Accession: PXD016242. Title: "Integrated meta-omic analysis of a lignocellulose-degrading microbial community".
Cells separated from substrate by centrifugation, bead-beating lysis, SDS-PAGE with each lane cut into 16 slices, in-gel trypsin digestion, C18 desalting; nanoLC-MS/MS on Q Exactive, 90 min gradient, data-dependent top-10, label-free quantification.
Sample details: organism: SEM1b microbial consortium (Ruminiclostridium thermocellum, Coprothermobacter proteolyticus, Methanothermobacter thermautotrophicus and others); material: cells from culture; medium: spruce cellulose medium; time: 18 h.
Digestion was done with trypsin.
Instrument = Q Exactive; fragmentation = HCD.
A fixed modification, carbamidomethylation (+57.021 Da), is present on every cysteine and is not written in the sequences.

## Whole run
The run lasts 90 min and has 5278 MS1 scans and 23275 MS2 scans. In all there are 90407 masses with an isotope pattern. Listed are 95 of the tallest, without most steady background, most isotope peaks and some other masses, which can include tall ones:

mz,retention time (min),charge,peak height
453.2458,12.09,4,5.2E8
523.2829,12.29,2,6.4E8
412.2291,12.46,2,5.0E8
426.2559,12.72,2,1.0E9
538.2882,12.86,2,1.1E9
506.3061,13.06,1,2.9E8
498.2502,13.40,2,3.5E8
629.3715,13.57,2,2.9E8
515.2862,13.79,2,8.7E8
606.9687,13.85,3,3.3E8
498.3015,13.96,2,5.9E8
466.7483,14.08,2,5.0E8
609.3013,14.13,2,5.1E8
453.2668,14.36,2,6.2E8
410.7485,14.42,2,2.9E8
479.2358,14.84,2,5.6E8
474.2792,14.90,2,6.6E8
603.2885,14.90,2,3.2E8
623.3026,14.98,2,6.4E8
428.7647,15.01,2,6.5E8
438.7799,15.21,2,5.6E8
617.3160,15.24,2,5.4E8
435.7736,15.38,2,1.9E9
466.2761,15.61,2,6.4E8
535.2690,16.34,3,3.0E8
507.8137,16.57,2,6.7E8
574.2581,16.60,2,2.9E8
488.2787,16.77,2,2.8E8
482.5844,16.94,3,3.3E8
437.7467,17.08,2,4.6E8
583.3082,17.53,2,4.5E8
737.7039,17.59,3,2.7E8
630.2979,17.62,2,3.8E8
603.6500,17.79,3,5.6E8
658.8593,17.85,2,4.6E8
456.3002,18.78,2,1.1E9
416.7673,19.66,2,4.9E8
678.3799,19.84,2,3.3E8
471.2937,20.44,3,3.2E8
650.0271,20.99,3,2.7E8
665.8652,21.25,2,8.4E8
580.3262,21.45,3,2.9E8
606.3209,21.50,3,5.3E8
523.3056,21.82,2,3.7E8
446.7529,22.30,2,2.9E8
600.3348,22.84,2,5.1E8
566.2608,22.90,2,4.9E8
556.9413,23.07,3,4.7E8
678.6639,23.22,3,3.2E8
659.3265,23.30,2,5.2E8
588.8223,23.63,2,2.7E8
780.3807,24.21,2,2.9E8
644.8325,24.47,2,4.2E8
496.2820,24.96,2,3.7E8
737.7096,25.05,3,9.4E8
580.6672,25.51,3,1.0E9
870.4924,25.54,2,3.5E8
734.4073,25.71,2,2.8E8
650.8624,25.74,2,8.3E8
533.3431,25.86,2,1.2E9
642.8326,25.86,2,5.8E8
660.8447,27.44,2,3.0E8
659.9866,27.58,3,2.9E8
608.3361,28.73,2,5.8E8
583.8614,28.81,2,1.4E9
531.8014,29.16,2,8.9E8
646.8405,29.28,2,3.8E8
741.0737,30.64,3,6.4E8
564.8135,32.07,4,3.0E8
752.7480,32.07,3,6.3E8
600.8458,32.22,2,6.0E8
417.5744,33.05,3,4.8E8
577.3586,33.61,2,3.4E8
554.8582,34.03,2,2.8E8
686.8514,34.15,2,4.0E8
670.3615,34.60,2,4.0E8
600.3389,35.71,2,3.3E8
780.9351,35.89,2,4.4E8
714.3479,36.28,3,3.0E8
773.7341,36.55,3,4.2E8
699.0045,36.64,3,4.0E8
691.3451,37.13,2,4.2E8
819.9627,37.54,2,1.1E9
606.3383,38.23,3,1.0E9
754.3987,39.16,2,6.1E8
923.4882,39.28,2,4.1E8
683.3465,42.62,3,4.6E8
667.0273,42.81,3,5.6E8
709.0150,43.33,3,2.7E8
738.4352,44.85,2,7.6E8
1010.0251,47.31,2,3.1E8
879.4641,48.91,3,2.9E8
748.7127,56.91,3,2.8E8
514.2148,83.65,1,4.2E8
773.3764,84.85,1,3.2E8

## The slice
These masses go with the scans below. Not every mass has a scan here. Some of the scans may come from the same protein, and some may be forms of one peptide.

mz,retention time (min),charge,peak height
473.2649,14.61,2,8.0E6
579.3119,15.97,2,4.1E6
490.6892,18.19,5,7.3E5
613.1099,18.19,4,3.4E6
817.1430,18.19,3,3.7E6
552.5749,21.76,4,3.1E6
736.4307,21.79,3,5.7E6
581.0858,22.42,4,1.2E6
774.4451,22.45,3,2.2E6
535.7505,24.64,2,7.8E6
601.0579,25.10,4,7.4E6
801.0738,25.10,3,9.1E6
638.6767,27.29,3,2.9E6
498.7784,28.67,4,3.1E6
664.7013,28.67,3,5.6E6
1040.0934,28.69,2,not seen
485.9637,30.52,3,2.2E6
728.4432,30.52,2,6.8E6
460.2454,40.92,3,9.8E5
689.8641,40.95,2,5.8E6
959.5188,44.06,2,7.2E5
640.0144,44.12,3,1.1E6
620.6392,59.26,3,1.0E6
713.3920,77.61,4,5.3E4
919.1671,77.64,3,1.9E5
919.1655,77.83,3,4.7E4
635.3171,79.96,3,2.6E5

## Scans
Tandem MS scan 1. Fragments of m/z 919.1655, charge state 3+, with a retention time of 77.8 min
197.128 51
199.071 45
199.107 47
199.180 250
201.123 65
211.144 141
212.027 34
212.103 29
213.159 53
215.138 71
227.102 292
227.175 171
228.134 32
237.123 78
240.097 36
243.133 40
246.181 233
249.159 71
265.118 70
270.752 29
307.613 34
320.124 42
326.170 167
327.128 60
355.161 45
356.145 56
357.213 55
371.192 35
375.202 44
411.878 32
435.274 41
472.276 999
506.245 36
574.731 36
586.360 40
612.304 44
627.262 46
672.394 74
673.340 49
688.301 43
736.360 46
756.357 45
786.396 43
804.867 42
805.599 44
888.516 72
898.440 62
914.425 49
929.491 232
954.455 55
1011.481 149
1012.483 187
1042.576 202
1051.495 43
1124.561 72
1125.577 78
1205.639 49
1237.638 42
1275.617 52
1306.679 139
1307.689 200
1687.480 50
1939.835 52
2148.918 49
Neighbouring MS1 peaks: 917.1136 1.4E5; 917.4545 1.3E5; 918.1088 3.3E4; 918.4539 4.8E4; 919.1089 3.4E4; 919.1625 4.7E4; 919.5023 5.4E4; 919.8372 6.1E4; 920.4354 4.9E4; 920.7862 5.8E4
Marked peaks: 246.18 [y2], 472.28 [y4], 672.39 [y6], 929.49 [y8], 1042.58 [y9], 1205.64 [y10], 1306.68 [y11], 227.18 [b2], 1237.64 [b12], 357.21 [y3-H2O], 199.18 [a2], 199.11 [internal-PE-CO], 201.12 [internal-VT], 211.14 [internal-IP], 213.16 [internal-LV], 215.14 [internal-IE-CO], 227.10 [internal-PE], 228.13 [internal-LGG], 237.12 [internal-TY-CO], 243.13 [internal-IE], 265.12 [internal-TY], 326.17 [internal-PEV], 356.15 [internal-PEE], 371.19 [internal-IEQ], 1307.69 [y11 isotope]
Match: LIPLPEESMLGGLVTYIEQSLPEVK
Estimated confidence: 0.90

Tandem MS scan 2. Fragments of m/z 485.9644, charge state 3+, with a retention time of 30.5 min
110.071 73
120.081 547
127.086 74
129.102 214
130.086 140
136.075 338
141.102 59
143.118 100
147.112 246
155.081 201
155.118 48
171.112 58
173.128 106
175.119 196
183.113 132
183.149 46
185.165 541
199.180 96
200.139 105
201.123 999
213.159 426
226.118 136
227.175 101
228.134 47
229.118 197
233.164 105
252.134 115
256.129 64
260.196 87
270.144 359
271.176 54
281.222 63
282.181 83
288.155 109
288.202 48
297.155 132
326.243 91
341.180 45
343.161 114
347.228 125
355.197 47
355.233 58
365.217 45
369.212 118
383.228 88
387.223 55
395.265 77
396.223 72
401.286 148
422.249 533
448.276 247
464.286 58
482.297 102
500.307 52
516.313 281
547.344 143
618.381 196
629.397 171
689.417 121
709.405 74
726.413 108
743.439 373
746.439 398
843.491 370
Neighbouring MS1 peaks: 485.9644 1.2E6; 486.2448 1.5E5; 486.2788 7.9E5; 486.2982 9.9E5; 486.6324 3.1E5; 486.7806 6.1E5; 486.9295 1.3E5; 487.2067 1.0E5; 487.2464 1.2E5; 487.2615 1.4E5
Marked peaks: 147.11 [y1], 260.20 [y2], 347.23 [y3], 448.28 [y4], 547.34 [y5], 618.38 [y6], 689.42 [y7], 746.44 [y8], 843.49 [y9], 422.25 [y9^2+], 213.16 [b2], 326.24 [b3], 500.31 [b5], 129.10 [y1-H2O], 130.09 [y1-NH3], 395.27 [b4-H2O], 482.30 [b5-H2O], 185.17 [a2], 226.12 [internal-PGA], 270.14 [internal-LSS-H2O], 288.16 [internal-LSS], 297.16 [internal-PGAA], 355.20 [internal-SLPG], 396.22 [internal-PGAAV]
Match: VLLSSLPGAAVTSIK
Estimated confidence: 0.99
Further peaks fit a co-eluting peptide: DLNIIDIR, charge 2, m/z 486.28; its peaks: 175.12 [y1], 229.12 [b2], 288.20 [y2], 343.16 [b3], 516.31 [y4], 629.40 [y5], 743.44 [y6]

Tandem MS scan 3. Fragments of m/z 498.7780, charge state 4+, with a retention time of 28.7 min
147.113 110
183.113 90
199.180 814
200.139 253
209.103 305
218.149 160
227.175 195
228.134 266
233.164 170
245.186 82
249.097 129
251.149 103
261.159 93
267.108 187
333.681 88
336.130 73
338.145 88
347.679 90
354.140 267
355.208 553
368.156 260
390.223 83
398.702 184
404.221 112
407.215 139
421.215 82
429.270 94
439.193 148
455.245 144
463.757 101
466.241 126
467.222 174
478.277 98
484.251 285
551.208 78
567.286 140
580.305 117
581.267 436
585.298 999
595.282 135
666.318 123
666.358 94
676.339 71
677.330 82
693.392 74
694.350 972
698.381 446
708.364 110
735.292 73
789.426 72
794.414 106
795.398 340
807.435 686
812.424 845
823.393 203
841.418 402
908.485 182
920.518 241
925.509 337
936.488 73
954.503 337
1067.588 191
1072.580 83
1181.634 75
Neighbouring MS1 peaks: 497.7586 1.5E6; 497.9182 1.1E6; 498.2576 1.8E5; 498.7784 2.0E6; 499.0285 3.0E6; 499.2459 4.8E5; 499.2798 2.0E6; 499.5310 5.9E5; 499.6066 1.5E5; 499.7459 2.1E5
Marked peaks: 147.11 [y1], 218.15 [y2], 355.21 [y3], 484.25 [y4], 585.30 [y5], 698.38 [y6], 812.42 [y7], 925.51 [y8], 1072.58 [y9], 227.18 [b2], 580.31 [b5], 693.39 [b6], 807.44 [b7], 404.22 [b7^2+], 920.52 [b8], 1067.59 [b9], 200.14 [y2-H2O], 466.24 [y4-H2O], 467.22 [y4-NH3], 567.29 [y5-H2O], 794.41 [y7-H2O], 795.40 [y7-NH3], 908.49 [y8-NH3], 789.43 [b7-H2O], 199.18 [a2], 209.10 [internal-HA], 228.13 [internal-LN], 233.16 [internal-LF-CO], 249.10 [internal-EH-H2O], 251.15 [internal-HL], 261.16 [internal-LF], 267.11 [internal-EH], 336.13 [internal-SEH-H2O], 338.15 [internal-EHA], 354.14 [internal-SEH], 368.16 [internal-TEH], 439.19 [internal-TEHA], 478.28 [internal-HLNL]
Match: ILSEHLNLFINLTEHAK
Estimated confidence: 0.99

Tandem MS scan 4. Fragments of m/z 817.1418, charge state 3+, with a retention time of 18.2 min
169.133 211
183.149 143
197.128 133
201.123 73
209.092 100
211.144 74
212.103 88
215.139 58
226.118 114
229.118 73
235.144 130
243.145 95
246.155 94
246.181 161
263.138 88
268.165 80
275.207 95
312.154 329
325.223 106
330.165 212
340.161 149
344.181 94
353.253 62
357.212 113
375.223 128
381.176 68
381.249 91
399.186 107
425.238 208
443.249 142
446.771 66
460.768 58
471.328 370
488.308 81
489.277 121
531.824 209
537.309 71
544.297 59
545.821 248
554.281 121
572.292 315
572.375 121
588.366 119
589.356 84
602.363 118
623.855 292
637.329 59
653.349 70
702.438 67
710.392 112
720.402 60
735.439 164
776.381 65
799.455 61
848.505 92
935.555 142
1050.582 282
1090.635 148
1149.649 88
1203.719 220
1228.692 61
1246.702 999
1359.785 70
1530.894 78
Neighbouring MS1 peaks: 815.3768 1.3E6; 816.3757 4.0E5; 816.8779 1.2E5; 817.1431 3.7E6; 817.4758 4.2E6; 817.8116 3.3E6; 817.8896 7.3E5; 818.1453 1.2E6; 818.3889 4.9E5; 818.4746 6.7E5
Marked peaks: 275.21 [y2], 471.33 [y4], 572.38 [y5], 735.44 [y6], 935.56 [y8], 1050.58 [y9], 1149.65 [y10], 1246.70 [y11], 623.86 [y11^2+], 1359.79 [y12], 243.15 [b2], 710.39 [b6], 460.77 [b8^2+], 489.28 [b9^2+], 1090.64 [b10], 545.82 [b10^2+], 1203.72 [b11], 602.36 [b11^2+], 1228.69 [y11-H2O], 226.12 [b2-NH3], 537.31 [b10-NH3^2+], 169.13 [internal-PV-CO], 183.15 [internal-PI-CO], 197.13 [internal-PV], 201.12 [internal-SI], 211.14 [internal-PI], 212.10 [internal-PN], 268.17 [internal-PIG], 312.15 [internal-PVD], 325.22 [internal-PVK], 340.16 [internal-PNQ], 381.25 [internal-PIGI], 399.19 [internal-PVDS], 425.24 [internal-IPVD]
Match: NKKPNQPIGIIPVDSIYTPVKK
Estimated confidence: 0.99

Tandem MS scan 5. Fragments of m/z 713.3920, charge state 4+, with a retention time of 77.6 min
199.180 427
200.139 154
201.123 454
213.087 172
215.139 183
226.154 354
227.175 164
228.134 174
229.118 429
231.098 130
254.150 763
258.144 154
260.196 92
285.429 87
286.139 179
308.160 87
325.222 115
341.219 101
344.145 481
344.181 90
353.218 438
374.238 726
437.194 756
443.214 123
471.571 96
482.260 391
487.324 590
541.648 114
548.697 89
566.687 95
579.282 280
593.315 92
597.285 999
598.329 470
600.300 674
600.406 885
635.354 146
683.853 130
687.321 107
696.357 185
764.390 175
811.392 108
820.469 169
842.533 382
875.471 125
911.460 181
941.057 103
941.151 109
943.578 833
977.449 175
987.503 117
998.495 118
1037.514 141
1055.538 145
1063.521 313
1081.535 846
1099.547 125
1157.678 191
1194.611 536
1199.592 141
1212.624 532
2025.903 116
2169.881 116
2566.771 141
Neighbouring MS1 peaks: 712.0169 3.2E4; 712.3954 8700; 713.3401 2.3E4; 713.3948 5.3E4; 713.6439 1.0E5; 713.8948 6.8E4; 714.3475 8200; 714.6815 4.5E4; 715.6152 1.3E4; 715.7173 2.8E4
Marked peaks: 260.20 [y2], 374.24 [y3], 487.32 [y4], 600.41 [y5], 842.53 [y7], 943.58 [y8], 1157.68 [y10], 229.12 [b2], 286.14 [b3], 635.35 [b6], 764.39 [b7], 911.46 [b8], 998.50 [b9], 1099.55 [b10], 1212.62 [b11], 683.85 [b13^2+], 1081.54 [b10-H2O], 1194.61 [b11-H2O], 201.12 [a2], 258.14 [a3], 199.18 [internal-II-CO], 200.14 [internal-LN-CO], 213.09 [internal-TE-H2O], 215.14 [internal-TI], 227.18 [internal-II], 228.13 [internal-LN], 231.10 [internal-TE], 254.15 [internal-PGV], 341.22 [internal-ILN], 344.15 [internal-VED], 344.18 [internal-TEI], 353.22 [internal-PGVV], 443.21 [internal-VVED], 482.26 [internal-PGVVE], 597.29 [internal-PGVVED]
Match: IDGVLHEFSTIPGVVEDVTEIILNIK
Estimated confidence: 0.99

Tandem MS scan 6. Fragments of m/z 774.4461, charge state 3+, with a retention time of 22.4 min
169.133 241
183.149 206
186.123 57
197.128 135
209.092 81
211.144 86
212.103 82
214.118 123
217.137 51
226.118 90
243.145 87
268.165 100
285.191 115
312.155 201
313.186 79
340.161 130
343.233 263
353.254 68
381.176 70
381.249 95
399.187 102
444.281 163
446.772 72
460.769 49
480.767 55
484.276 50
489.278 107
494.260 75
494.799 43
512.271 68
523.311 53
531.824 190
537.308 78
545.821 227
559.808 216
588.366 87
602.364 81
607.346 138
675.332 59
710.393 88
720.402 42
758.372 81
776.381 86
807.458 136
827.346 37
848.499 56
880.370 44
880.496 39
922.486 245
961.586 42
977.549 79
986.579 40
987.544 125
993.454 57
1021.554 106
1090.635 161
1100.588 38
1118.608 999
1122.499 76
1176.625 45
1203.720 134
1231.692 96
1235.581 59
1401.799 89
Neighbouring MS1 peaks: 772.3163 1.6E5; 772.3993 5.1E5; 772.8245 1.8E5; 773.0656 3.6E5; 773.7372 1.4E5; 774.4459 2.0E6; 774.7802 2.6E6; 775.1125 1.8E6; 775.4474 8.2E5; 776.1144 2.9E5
Against scan 4, the neutral mass is about 128.09 Da lighter. The peaks in common include scan 4's b2, b6, b8^2+, b9^2+, b10, b10^2+, b11 and b11^2+. Moved by the same mass: that scan's y4 to 343.23 (y3 here), y5 to 444.28 (y4 here), y6 to 607.35 (y5 here), y9 to 922.49 (y8 here), y10 to 1021.55 (y9 here).
Marked peaks: 343.23 [y3], 444.28 [y4], 607.35 [y5], 922.49 [y8], 1021.55 [y9], 1118.61 [y10], 559.81 [y10^2+], 1231.69 [y11], 1401.80 [y13], 243.15 [b2], 186.12 [b3^2+], 710.39 [b6], 460.77 [b8^2+], 977.55 [b9], 489.28 [b9^2+], 1090.64 [b10], 545.82 [b10^2+], 1203.72 [b11], 602.36 [b11^2+], 1100.59 [y10-H2O], 226.12 [b2-NH3], 480.77 [b9-NH3^2+], 537.31 [b10-NH3^2+], 169.13 [internal-PV-CO], 183.15 [internal-PI-CO], 197.13 [internal-PV], 211.14 [internal-PI], 212.10 [internal-PN], 268.17 [internal-PIG], 312.16 [internal-PVD], 340.16 [internal-PNQ], 381.25 [internal-PIGI], 399.19 [internal-PVDS], 512.27 [internal-PVDSI], 675.33 [internal-PVDSIY]
Match: NKKPNQPIGIIPVDSIYTPVK
Estimated confidence: 0.99

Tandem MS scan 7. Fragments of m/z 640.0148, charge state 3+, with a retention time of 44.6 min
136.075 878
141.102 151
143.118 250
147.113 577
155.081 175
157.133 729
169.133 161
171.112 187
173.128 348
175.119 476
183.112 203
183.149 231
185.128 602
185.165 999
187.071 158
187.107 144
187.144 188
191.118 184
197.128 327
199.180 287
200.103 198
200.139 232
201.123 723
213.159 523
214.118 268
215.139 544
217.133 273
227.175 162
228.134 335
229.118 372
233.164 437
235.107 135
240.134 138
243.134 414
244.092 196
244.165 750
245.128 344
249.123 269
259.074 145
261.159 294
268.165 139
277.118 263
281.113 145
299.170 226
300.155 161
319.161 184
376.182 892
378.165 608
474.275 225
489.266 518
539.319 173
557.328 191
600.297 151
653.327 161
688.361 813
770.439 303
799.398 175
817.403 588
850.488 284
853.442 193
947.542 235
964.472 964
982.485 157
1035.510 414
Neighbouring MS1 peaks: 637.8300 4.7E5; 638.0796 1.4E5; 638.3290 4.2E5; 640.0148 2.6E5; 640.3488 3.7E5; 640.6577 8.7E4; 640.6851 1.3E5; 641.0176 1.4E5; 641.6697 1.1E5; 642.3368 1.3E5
Marked peaks: 147.11 [y1], 319.16 [y3], 376.18 [y4], 489.27 [y5], 688.36 [y7], 817.40 [y8], 964.47 [y9], 1035.51 [y10], 853.44 [y17^2+], 213.16 [b2], 557.33 [b6], 770.44 [b8], 600.30 [y6-NH3], 799.40 [y8-H2O], 539.32 [b6-H2O], 185.17 [a2], 228.13 [internal-IGG], 299.17 [internal-NLA]
Match: VLGSSLVNLAFEAQIGGDK
Estimated confidence: 0.99

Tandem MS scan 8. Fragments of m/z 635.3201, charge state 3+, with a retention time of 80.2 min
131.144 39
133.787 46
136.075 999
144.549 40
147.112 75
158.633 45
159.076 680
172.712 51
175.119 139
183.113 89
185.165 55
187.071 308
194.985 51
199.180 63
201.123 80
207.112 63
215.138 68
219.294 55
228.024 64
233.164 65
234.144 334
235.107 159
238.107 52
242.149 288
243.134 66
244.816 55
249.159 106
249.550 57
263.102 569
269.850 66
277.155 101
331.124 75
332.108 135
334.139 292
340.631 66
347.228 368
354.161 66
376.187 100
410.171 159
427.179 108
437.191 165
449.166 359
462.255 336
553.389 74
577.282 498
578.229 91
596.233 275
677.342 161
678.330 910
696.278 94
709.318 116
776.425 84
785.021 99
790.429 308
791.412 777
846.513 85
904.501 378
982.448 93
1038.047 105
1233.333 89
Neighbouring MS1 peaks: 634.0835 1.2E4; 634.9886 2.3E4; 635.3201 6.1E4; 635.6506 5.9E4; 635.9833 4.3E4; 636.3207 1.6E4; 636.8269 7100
Marked peaks: none
Match: unknown

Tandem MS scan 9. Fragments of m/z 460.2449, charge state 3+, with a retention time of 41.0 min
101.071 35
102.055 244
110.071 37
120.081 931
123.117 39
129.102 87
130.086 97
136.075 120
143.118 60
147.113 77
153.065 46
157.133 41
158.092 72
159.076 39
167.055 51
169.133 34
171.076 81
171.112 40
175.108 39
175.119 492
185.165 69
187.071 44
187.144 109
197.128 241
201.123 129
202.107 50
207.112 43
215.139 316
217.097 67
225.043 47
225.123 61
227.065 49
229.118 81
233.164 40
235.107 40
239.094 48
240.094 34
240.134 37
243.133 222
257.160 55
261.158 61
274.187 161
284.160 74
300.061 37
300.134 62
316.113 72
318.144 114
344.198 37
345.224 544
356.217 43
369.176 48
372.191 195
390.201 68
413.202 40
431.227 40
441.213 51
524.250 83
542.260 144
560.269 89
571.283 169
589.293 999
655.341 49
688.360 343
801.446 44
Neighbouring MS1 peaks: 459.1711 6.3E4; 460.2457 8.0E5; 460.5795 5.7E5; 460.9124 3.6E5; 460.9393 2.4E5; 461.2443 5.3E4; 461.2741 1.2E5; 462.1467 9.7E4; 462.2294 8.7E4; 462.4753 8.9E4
Marked peaks: 175.12 [y1], 274.19 [y2], 345.22 [y3], 589.29 [y5], 688.36 [y6], 801.45 [y7], 243.13 [b2], 390.20 [b3], 158.09 [y1-NH3], 257.16 [y2-NH3], 571.28 [y5-H2O], 225.12 [b2-H2O], 372.19 [b3-H2O], 560.27 [b5-H2O], 102.06 [a1], 215.14 [a2], 143.12 [internal-AV-CO], 159.08 [internal-DA-CO], 171.11 [internal-AV], 187.07 [internal-DA], 201.12 [internal-VE-CO], 207.11 [internal-FS-CO], 217.10 [internal-FS-H2O], 229.12 [internal-VE], 233.16 [internal-LF-CO], 235.11 [internal-FS], 261.16 [internal-LF], 316.11 [internal-EDA], 120.08 [imm. F]
Match: ELFSTLVEDAVR
Estimated confidence: 0.99

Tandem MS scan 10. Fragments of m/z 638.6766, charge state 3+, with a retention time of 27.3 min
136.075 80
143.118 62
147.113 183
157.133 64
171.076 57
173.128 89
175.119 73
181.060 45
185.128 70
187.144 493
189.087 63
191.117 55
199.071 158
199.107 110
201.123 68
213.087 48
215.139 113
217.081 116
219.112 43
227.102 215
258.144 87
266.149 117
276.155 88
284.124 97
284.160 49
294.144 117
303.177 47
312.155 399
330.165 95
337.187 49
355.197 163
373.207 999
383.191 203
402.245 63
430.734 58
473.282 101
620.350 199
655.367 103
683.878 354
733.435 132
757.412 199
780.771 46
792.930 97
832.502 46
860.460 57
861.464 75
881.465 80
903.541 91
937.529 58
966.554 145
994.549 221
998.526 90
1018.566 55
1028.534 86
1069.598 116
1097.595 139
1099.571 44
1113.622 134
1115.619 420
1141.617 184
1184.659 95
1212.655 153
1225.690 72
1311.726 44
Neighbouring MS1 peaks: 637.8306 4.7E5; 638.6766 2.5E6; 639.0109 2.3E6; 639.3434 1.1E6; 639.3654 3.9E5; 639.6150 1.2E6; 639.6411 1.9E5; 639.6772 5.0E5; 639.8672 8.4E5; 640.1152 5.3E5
Marked peaks: 147.11 [y1], 276.16 [y2], 373.21 [y3], 655.37 [y12^2+], 683.88 [y13^2+], 757.41 [y14^2+], 792.93 [y15^2+], 217.08 [b2], 330.17 [b3], 258.14 [y2-H2O], 355.20 [y3-H2O], 199.07 [b2-H2O], 312.16 [b3-H2O], 383.19 [b4-H2O], 189.09 [a2], 157.13 [internal-LA-CO], 173.13 [internal-SL-CO], 185.13 [internal-LA], 191.12 [internal-AF-CO], 199.11 [internal-PT], 201.12 [internal-SL], 219.11 [internal-AF], 227.10 [internal-PE]
Match: ESLAFGPMRPTGLAIPEK
Estimated confidence: 0.99

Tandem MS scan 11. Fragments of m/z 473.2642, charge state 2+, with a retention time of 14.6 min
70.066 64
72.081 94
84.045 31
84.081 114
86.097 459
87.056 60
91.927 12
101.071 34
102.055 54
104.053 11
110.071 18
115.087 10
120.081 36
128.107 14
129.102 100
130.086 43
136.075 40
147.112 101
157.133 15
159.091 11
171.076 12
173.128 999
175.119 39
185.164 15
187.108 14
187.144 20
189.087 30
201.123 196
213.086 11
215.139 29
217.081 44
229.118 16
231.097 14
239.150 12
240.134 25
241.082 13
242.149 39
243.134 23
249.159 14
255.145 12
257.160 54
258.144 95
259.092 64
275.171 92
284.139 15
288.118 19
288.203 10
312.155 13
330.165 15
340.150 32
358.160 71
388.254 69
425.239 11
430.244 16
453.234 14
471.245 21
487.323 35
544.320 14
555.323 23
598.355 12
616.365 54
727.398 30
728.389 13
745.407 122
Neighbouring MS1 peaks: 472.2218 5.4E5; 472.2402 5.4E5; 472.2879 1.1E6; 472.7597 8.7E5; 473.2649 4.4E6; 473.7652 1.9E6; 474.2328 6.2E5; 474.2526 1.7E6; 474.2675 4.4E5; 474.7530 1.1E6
Marked peaks: 147.11 [y1], 275.17 [y2], 388.25 [y3], 487.32 [y4], 616.37 [y5], 745.41 [y6], 201.12 [b2], 330.17 [b3], 129.10 [y1-H2O], 130.09 [y1-NH3], 257.16 [y2-H2O], 258.14 [y2-NH3], 598.36 [y5-H2O], 727.40 [y6-H2O], 312.16 [b3-H2O], 173.13 [a2], 215.14 [internal-LE-CO], 229.12 [internal-EV], 231.10 [internal-EE-CO], 241.08 [internal-EE-H2O], 242.15 [internal-IQ], 243.13 [internal-LE], 259.09 [internal-EE], 340.15 [internal-EEV-H2O], 358.16 [internal-EEV], 471.25 [internal-LEEV], 72.08 [imm. V], 84.05 [imm. E-H2O], 84.08 [imm. K-NH3], 86.10 [imm. L/I], 101.07 [imm. Q], 102.06 [imm. E]
Match: SLEEVIQK
Estimated confidence: 0.99

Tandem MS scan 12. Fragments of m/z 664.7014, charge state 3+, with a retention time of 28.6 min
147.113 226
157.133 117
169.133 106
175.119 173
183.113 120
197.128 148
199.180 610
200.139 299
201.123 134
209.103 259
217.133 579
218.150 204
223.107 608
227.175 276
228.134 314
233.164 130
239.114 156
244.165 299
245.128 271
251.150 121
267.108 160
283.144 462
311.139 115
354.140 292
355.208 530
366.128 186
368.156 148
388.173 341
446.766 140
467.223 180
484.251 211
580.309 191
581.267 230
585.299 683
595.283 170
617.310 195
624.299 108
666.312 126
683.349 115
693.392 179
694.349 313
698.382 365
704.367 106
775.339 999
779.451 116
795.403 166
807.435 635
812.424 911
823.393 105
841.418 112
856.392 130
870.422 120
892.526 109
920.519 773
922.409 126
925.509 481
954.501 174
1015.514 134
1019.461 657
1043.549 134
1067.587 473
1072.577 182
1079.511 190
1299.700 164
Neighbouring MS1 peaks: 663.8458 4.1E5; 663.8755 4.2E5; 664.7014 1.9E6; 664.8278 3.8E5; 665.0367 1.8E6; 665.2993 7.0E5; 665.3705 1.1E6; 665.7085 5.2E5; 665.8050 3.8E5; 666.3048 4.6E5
The same neutral mass as scan 3, in a different charge state and at about the same time. Shared peaks include that scan's y2, y3, y4, y5, y6, y7, y8 and y9.
Marked peaks: 147.11 [y1], 218.15 [y2], 355.21 [y3], 484.25 [y4], 585.30 [y5], 698.38 [y6], 812.42 [y7], 925.51 [y8], 1072.58 [y9], 1299.70 [y11], 227.18 [b2], 580.31 [b5], 693.39 [b6], 807.44 [b7], 920.52 [b8], 1067.59 [b9], 200.14 [y2-H2O], 201.12 [y2-NH3], 467.22 [y4-NH3], 795.40 [y7-NH3], 199.18 [a2], 892.53 [a8], 209.10 [internal-HA], 228.13 [internal-LN], 239.11 [internal-EH-CO], 251.15 [internal-HL], 267.11 [internal-EH], 354.14 [internal-SEH], 368.16 [internal-TEH]
Match: ILSEHLNLFINLTEHAK
Estimated confidence: 0.99

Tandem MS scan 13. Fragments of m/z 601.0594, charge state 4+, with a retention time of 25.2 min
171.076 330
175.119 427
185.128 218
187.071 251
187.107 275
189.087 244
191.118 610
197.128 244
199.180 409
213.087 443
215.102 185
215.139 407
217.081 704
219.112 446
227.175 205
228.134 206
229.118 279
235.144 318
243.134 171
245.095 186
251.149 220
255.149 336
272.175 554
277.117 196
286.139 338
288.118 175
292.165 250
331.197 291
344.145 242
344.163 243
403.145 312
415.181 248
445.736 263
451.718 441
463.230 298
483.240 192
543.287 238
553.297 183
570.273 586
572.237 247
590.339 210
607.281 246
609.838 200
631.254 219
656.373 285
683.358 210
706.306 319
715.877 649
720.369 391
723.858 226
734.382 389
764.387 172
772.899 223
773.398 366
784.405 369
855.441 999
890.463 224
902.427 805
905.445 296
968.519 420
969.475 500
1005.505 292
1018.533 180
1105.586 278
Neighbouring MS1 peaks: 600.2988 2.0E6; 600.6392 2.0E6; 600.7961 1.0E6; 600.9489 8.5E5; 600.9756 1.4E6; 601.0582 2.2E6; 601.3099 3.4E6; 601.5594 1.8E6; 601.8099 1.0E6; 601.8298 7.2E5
Marked peaks: 175.12 [y1], 483.24 [y4], 570.27 [y5], 683.36 [y6], 784.41 [y7], 855.44 [y8], 968.52 [y9], 1105.59 [y10], 553.30 [y10^2+], 609.84 [y11^2+], 715.88 [y13^2+], 772.90 [y14^2+], 217.08 [b2], 288.12 [b3], 403.15 [b4], 631.25 [b6], 764.39 [y14-NH3^2+], 189.09 [a2], 286.14 [internal-ADV], 344.15 [internal-DVE], 415.18 [internal-ADVE], 463.23 [internal-PDLH], 773.40 [y14^2+ isotope]
Match: TDADVEILNPDLHIATISGNHR
Estimated confidence: 0.99

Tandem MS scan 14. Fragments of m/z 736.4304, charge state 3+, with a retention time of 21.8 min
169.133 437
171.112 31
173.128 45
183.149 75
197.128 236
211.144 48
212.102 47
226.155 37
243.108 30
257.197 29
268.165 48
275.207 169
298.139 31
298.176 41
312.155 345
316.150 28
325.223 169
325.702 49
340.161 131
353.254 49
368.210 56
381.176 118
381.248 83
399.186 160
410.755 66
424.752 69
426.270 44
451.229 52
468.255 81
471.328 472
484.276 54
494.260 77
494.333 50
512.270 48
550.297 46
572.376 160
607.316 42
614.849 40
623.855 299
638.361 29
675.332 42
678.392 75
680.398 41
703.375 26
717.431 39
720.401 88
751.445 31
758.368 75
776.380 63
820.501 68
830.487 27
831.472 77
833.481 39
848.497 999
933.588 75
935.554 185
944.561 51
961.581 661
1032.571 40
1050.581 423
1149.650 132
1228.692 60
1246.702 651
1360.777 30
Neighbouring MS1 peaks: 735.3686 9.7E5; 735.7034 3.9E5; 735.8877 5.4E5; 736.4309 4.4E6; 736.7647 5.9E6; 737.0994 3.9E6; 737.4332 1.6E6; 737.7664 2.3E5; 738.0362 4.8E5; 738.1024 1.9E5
Relative to scan 4, this peptide measures about 242.13 Da lighter. Shared peaks include that scan's y2, y4, y5, y8, y9, y10, y11 and y11^2+. Moved by the same mass, divided by the ion's charge: scan 4's b6 to 468.26 (b4 here), b9^2+ to 368.21 (b7^2+ here), b10 to 848.50 (b8 here), b10^2+ to 424.75 (b8^2+ here), b11 to 961.58 (b9 here).
Marked peaks: 275.21 [y2], 471.33 [y4], 572.38 [y5], 935.55 [y8], 1050.58 [y9], 1149.65 [y10], 1246.70 [y11], 623.86 [y11^2+], 226.16 [b2], 468.26 [b4], 678.39 [b6], 368.21 [b7^2+], 848.50 [b8], 424.75 [b8^2+], 961.58 [b9], 257.20 [y2-H2O], 717.43 [y6-H2O], 1032.57 [y9-H2O], 1228.69 [y11-H2O], 614.85 [y11-H2O^2+], 451.23 [b4-NH3], 830.49 [b8-H2O], 831.47 [b8-NH3], 944.56 [b9-NH3], 820.50 [a8], 933.59 [a9], 169.13 [internal-PV-CO], 171.11 [internal-IG], 183.15 [internal-PI-CO], 197.13 [internal-PV], 211.14 [internal-PI], 212.10 [internal-PN], 243.11 [internal-NQ], 268.17 [internal-PIG], 298.14 [internal-DSI-H2O], 298.18 [internal-TPV], 312.16 [internal-PVD], 316.15 [internal-DSI], 325.22 [internal-PVK], 340.16 [internal-PNQ], 381.25 [internal-PIGI], 399.19 [internal-PVDS], 426.27 [internal-TPVK], 494.33 [internal-PIGII], 512.27 [internal-PVDSI], 550.30 [internal-PNQPI], 607.32 [internal-PNQPIG], 675.33 [internal-PVDSIY]
Match: KPNQPIGIIPVDSIYTPVKK
Estimated confidence: 0.99

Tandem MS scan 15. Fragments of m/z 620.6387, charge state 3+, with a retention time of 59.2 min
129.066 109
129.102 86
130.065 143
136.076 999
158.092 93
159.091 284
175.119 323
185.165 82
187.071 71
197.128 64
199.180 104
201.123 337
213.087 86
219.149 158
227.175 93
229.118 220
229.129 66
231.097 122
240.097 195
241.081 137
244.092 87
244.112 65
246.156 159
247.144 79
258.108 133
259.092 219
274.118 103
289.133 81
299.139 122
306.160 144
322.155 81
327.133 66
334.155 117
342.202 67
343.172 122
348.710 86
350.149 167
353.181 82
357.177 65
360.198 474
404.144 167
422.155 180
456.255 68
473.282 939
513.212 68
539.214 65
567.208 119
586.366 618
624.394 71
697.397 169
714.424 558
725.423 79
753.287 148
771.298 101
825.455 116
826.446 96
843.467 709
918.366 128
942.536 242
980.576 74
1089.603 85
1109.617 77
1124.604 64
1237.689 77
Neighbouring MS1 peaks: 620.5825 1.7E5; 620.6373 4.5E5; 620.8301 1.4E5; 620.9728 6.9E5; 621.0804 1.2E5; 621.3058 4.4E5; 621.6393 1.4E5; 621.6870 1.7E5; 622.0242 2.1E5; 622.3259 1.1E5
Marked peaks: 175.12 [y1], 246.16 [y2], 360.20 [y3], 473.28 [y4], 586.37 [y5], 714.42 [y6], 843.47 [y7], 942.54 [y8], 1089.60 [y9], 259.09 [b2], 422.16 [b3], 771.30 [b5], 918.37 [b6], 158.09 [y1-NH3], 229.13 [y2-NH3], 343.17 [y3-NH3], 456.26 [y4-NH3], 697.40 [y6-NH3], 825.46 [y7-H2O], 826.45 [y7-NH3], 241.08 [b2-H2O], 404.14 [b3-H2O], 567.21 [b4-H2O], 753.29 [b5-H2O], 231.10 [a2], 199.18 [internal-LL-CO], 201.12 [internal-VE-CO], 219.15 [internal-FV-CO], 227.18 [internal-LL], 229.12 [internal-VE], 240.10 [internal-EQ-H2O], 247.14 [internal-FV], 258.11 [internal-EQ], 299.14 [internal-YY-CO], 306.16 [internal-WF-CO], 322.16 [internal-YW-CO], 327.13 [internal-YY], 334.16 [internal-WF], 350.15 [internal-YW], 357.18 [internal-VEQ], 513.21 [internal-YYW], 136.08 [imm. Y], 159.09 [imm. W]
Match: EEYYWFVEQLLNAR
Estimated confidence: 0.99

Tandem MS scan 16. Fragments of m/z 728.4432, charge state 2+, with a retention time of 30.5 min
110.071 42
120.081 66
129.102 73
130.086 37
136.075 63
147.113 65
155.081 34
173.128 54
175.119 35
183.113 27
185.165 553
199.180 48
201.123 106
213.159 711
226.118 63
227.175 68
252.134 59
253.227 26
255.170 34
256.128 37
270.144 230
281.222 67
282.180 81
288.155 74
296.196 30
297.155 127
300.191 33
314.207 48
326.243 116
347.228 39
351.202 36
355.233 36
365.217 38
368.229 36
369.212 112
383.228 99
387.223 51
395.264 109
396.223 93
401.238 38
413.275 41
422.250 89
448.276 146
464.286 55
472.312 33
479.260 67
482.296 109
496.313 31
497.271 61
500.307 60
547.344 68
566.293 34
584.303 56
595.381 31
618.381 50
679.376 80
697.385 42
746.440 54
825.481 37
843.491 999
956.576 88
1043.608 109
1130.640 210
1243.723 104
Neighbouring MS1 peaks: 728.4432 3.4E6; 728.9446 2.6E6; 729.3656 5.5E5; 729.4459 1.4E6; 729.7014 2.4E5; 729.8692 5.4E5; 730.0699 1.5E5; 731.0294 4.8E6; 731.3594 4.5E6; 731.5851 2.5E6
Same neutral mass as scan 2, in a different charge state and at about the same time. Shared peaks include scan 2's y1, y3, y4, y5, y6, y8, y9 and y9^2+.
Marked peaks: 147.11 [y1], 347.23 [y3], 448.28 [y4], 547.34 [y5], 618.38 [y6], 746.44 [y8], 843.49 [y9], 422.25 [y9^2+], 956.58 [y10], 1043.61 [y11], 1130.64 [y12], 1243.72 [y13], 213.16 [b2], 326.24 [b3], 413.28 [b4], 500.31 [b5], 129.10 [y1-H2O], 130.09 [y1-NH3], 825.48 [y9-H2O], 395.26 [b4-H2O], 482.30 [b5-H2O], 595.38 [b6-H2O], 185.17 [a2], 472.31 [a5], 155.08 [internal-PG], 173.13 [internal-LS-CO], 183.11 [internal-LS-H2O], 199.18 [internal-LL-CO], 201.12 [internal-LS], 226.12 [internal-PGA], 227.18 [internal-LL], 270.14 [internal-LSS-H2O], 288.16 [internal-LSS], 296.20 [internal-LLS-H2O], 297.16 [internal-PGAA], 314.21 [internal-LLS], 396.22 [internal-PGAAV], 401.24 [internal-LLSS], 497.27 [internal-PGAAVT]
Match: VLLSSLPGAAVTSIK
Estimated confidence: 0.99

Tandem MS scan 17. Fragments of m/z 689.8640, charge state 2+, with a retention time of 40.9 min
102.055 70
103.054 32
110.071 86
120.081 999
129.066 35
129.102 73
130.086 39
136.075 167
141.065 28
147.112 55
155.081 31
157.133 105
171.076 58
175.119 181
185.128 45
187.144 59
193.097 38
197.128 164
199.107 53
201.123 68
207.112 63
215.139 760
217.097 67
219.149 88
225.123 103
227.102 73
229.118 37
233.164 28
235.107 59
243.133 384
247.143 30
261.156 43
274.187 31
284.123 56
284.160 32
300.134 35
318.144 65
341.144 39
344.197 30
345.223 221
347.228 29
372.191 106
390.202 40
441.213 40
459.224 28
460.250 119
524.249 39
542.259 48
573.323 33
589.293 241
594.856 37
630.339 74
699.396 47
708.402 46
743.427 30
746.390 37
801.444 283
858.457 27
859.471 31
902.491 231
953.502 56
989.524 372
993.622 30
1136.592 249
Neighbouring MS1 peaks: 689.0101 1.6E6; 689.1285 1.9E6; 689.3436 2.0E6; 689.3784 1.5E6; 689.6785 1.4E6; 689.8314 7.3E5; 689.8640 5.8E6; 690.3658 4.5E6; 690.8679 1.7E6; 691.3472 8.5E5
The same neutral mass as scan 9, in a different charge state and at about the same time. Shared peaks include scan 9's b2, b3, y1, y2, y3, y5 and y7.
Marked peaks: 175.12 [y1], 274.19 [y2], 345.22 [y3], 460.25 [y4], 589.29 [y5], 801.44 [y7], 902.49 [y8], 989.52 [y9], 1136.59 [y10], 243.13 [b2], 390.20 [b3], 225.12 [b2-H2O], 372.19 [b3-H2O], 459.22 [b4-H2O], 102.06 [a1], 215.14 [a2], 201.12 [internal-VE-CO], 207.11 [internal-FS-CO], 217.10 [internal-FS-H2O], 229.12 [internal-VE], 235.11 [internal-FS], 120.08 [imm. F]
Match: ELFSTLVEDAVR
Estimated confidence: 0.99
Further peaks fit a co-eluting peptide: AISDFGPADIGYDIGPESIK, charge 3, m/z 689.01; its peaks: 147.11 [y1], 185.13 [b2], 347.23 [y3], 573.32 [y5], 743.43 [y7], 858.46 [y8]

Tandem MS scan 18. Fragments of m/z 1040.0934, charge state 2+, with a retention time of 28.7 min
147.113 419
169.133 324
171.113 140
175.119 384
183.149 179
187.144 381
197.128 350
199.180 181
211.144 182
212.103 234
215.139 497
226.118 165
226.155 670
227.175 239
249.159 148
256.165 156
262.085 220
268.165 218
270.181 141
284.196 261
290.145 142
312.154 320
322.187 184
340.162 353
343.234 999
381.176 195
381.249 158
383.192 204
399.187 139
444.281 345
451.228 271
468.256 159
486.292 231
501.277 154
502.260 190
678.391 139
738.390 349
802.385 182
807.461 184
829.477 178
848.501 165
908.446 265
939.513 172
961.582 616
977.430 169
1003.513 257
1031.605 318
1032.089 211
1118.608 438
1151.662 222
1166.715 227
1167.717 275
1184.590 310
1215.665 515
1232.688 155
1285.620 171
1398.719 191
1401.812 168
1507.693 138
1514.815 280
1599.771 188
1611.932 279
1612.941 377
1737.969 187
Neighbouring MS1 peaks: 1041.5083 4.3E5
Relative to scan 14, the neutral mass is about 128.10 Da lighter. The peaks in common include scan 14's b2, b4, b6, b8 and b9. Shifted by that mass: that scan's y2 to 147.11 (y1 here), y4 to 343.23 (y3 here), y5 to 444.28 (y4 here), y8 to 807.46 (y7 here), y11 to 1118.61 (y10 here).
Marked peaks: 147.11 [y1], 343.23 [y3], 444.28 [y4], 807.46 [y7], 1118.61 [y10], 1611.93 [y15], 226.16 [b2], 468.26 [b4], 678.39 [b6], 848.50 [b8], 961.58 [b9], 322.19 [b3-H2O], 451.23 [b4-NH3], 268.17 [internal-PIG], 284.20 [internal-IGI], 312.15 [internal-PVD], 340.16 [internal-PNQ], 381.25 [internal-PIGI], 399.19 [internal-PVDS], 1612.94 [y15 isotope]
Match: KPNQPIGIIPVDSIYTPVK
Estimated confidence: 0.98

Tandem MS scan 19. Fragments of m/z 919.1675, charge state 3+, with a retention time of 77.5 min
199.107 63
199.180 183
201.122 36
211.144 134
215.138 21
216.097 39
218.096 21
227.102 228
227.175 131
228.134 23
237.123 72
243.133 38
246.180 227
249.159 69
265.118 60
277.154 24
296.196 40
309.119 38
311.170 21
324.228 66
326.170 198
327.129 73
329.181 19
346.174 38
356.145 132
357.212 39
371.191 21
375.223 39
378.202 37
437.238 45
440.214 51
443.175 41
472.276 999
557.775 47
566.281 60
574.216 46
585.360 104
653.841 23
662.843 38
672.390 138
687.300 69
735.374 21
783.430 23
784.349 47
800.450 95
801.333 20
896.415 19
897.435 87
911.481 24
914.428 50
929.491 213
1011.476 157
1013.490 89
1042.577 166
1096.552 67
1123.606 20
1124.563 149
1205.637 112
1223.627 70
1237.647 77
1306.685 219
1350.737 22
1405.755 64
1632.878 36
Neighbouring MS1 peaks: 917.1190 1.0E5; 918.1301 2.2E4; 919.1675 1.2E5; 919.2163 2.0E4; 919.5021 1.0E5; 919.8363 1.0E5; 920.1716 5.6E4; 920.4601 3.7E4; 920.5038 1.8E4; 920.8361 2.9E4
The same precursor as scan 1 and at about the same time. Shared peaks include that scan's b12, y2, y4, y6, y8, y9, y10 and y11.
Marked peaks: 246.18 [y2], 375.22 [y3], 472.28 [y4], 585.36 [y5], 672.39 [y6], 800.45 [y7], 929.49 [y8], 1042.58 [y9], 1205.64 [y10], 1306.69 [y11], 653.84 [y11^2+], 1405.76 [y12], 1632.88 [y15], 227.18 [b2], 324.23 [b3], 1123.61 [b10], 1237.65 [b12], 1350.74 [b13], 357.21 [y3-H2O], 783.43 [y7-NH3], 911.48 [y8-H2O], 199.18 [a2], 199.11 [internal-PE-CO], 201.12 [internal-VT], 211.14 [internal-IP], 215.14 [internal-IE-CO], 216.10 [internal-QS], 227.10 [internal-PE], 228.13 [internal-LGG], 237.12 [internal-TY-CO], 243.13 [internal-IE], 249.16 [internal-YI-CO], 265.12 [internal-TY], 277.15 [internal-YI], 311.17 [internal-QSL-H2O], 326.17 [internal-PEV], 329.18 [internal-QSL], 356.15 [internal-PEE], 371.19 [internal-IEQ], 378.20 [internal-TYI], 437.24 [internal-PLPE], 443.18 [internal-PEES], 566.28 [internal-PLPEE], 574.22 [internal-PEESM], 687.30 [internal-PEESML]
Match: LIPLPEESMLGGLVTYIEQSLPEVK
Estimated confidence: 0.99

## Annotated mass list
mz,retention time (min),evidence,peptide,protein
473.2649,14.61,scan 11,SLEEVIQK,rpoA
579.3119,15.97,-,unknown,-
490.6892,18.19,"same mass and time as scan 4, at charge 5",NKKPNQPIGIIPVDSIYTPVKK,rpoA
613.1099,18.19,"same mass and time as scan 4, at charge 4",NKKPNQPIGIIPVDSIYTPVKK,rpoA
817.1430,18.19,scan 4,NKKPNQPIGIIPVDSIYTPVKK,rpoA
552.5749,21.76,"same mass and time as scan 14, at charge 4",KPNQPIGIIPVDSIYTPVKK,rpoA
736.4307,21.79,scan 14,KPNQPIGIIPVDSIYTPVKK,rpoA
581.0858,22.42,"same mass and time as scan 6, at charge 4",NKKPNQPIGIIPVDSIYTPVK,rpoA
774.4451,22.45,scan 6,NKKPNQPIGIIPVDSIYTPVK,rpoA
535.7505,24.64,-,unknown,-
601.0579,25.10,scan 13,TDADVEILNPDLHIATISGNHR,rpoA
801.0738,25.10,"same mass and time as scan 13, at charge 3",TDADVEILNPDLHIATISGNHR,rpoA
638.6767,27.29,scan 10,ESLAFGPMRPTGLAIPEK,trmFO
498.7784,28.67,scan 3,ILSEHLNLFINLTEHAK,rpoA
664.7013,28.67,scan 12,ILSEHLNLFINLTEHAK,rpoA
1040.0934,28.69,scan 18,KPNQPIGIIPVDSIYTPVK,rpoA
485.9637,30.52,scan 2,VLLSSLPGAAVTSIK,rpoA
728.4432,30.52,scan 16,VLLSSLPGAAVTSIK,rpoA
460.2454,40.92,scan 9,ELFSTLVEDAVR,trmFO
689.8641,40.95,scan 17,ELFSTLVEDAVR,trmFO
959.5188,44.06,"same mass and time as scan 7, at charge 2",VLGSSLVNLAFEAQIGGDK,trmFO
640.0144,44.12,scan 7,VLGSSLVNLAFEAQIGGDK,trmFO
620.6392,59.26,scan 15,EEYYWFVEQLLNAR,trmFO
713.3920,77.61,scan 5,IDGVLHEFSTIPGVVEDVTEIILNIK,rpoA
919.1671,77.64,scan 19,LIPLPEESMLGGLVTYIEQSLPEVK,trmFO
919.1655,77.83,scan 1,LIPLPEESMLGGLVTYIEQSLPEVK,trmFO
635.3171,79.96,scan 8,unknown,-

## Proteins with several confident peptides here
- Scans 1, 7, 9, 10, 15, 17 and 19: 5 peptides of Methylenetetrahydrofolate--tRNA-(uracil-5-)-methyltransferase TrmFO (trmFO, B5Y8G1, Coprothermobacter proteolyticus). These scans cover residues 72-90, 97-108, 194-207, 236-253 and 365-389 of its 432 residues.
- Scans 2, 3, 4, 5, 6, 11, 12, 13, 14, 16 and 18: 9 peptides of DNA-directed RNA polymerase subunit alpha (rpoA, L7VMW6, Thermoclostridium stercorarium). These scans cover residues 43-83, 114-135, 154-175, 216-232 and 295-302 of its 316 residues.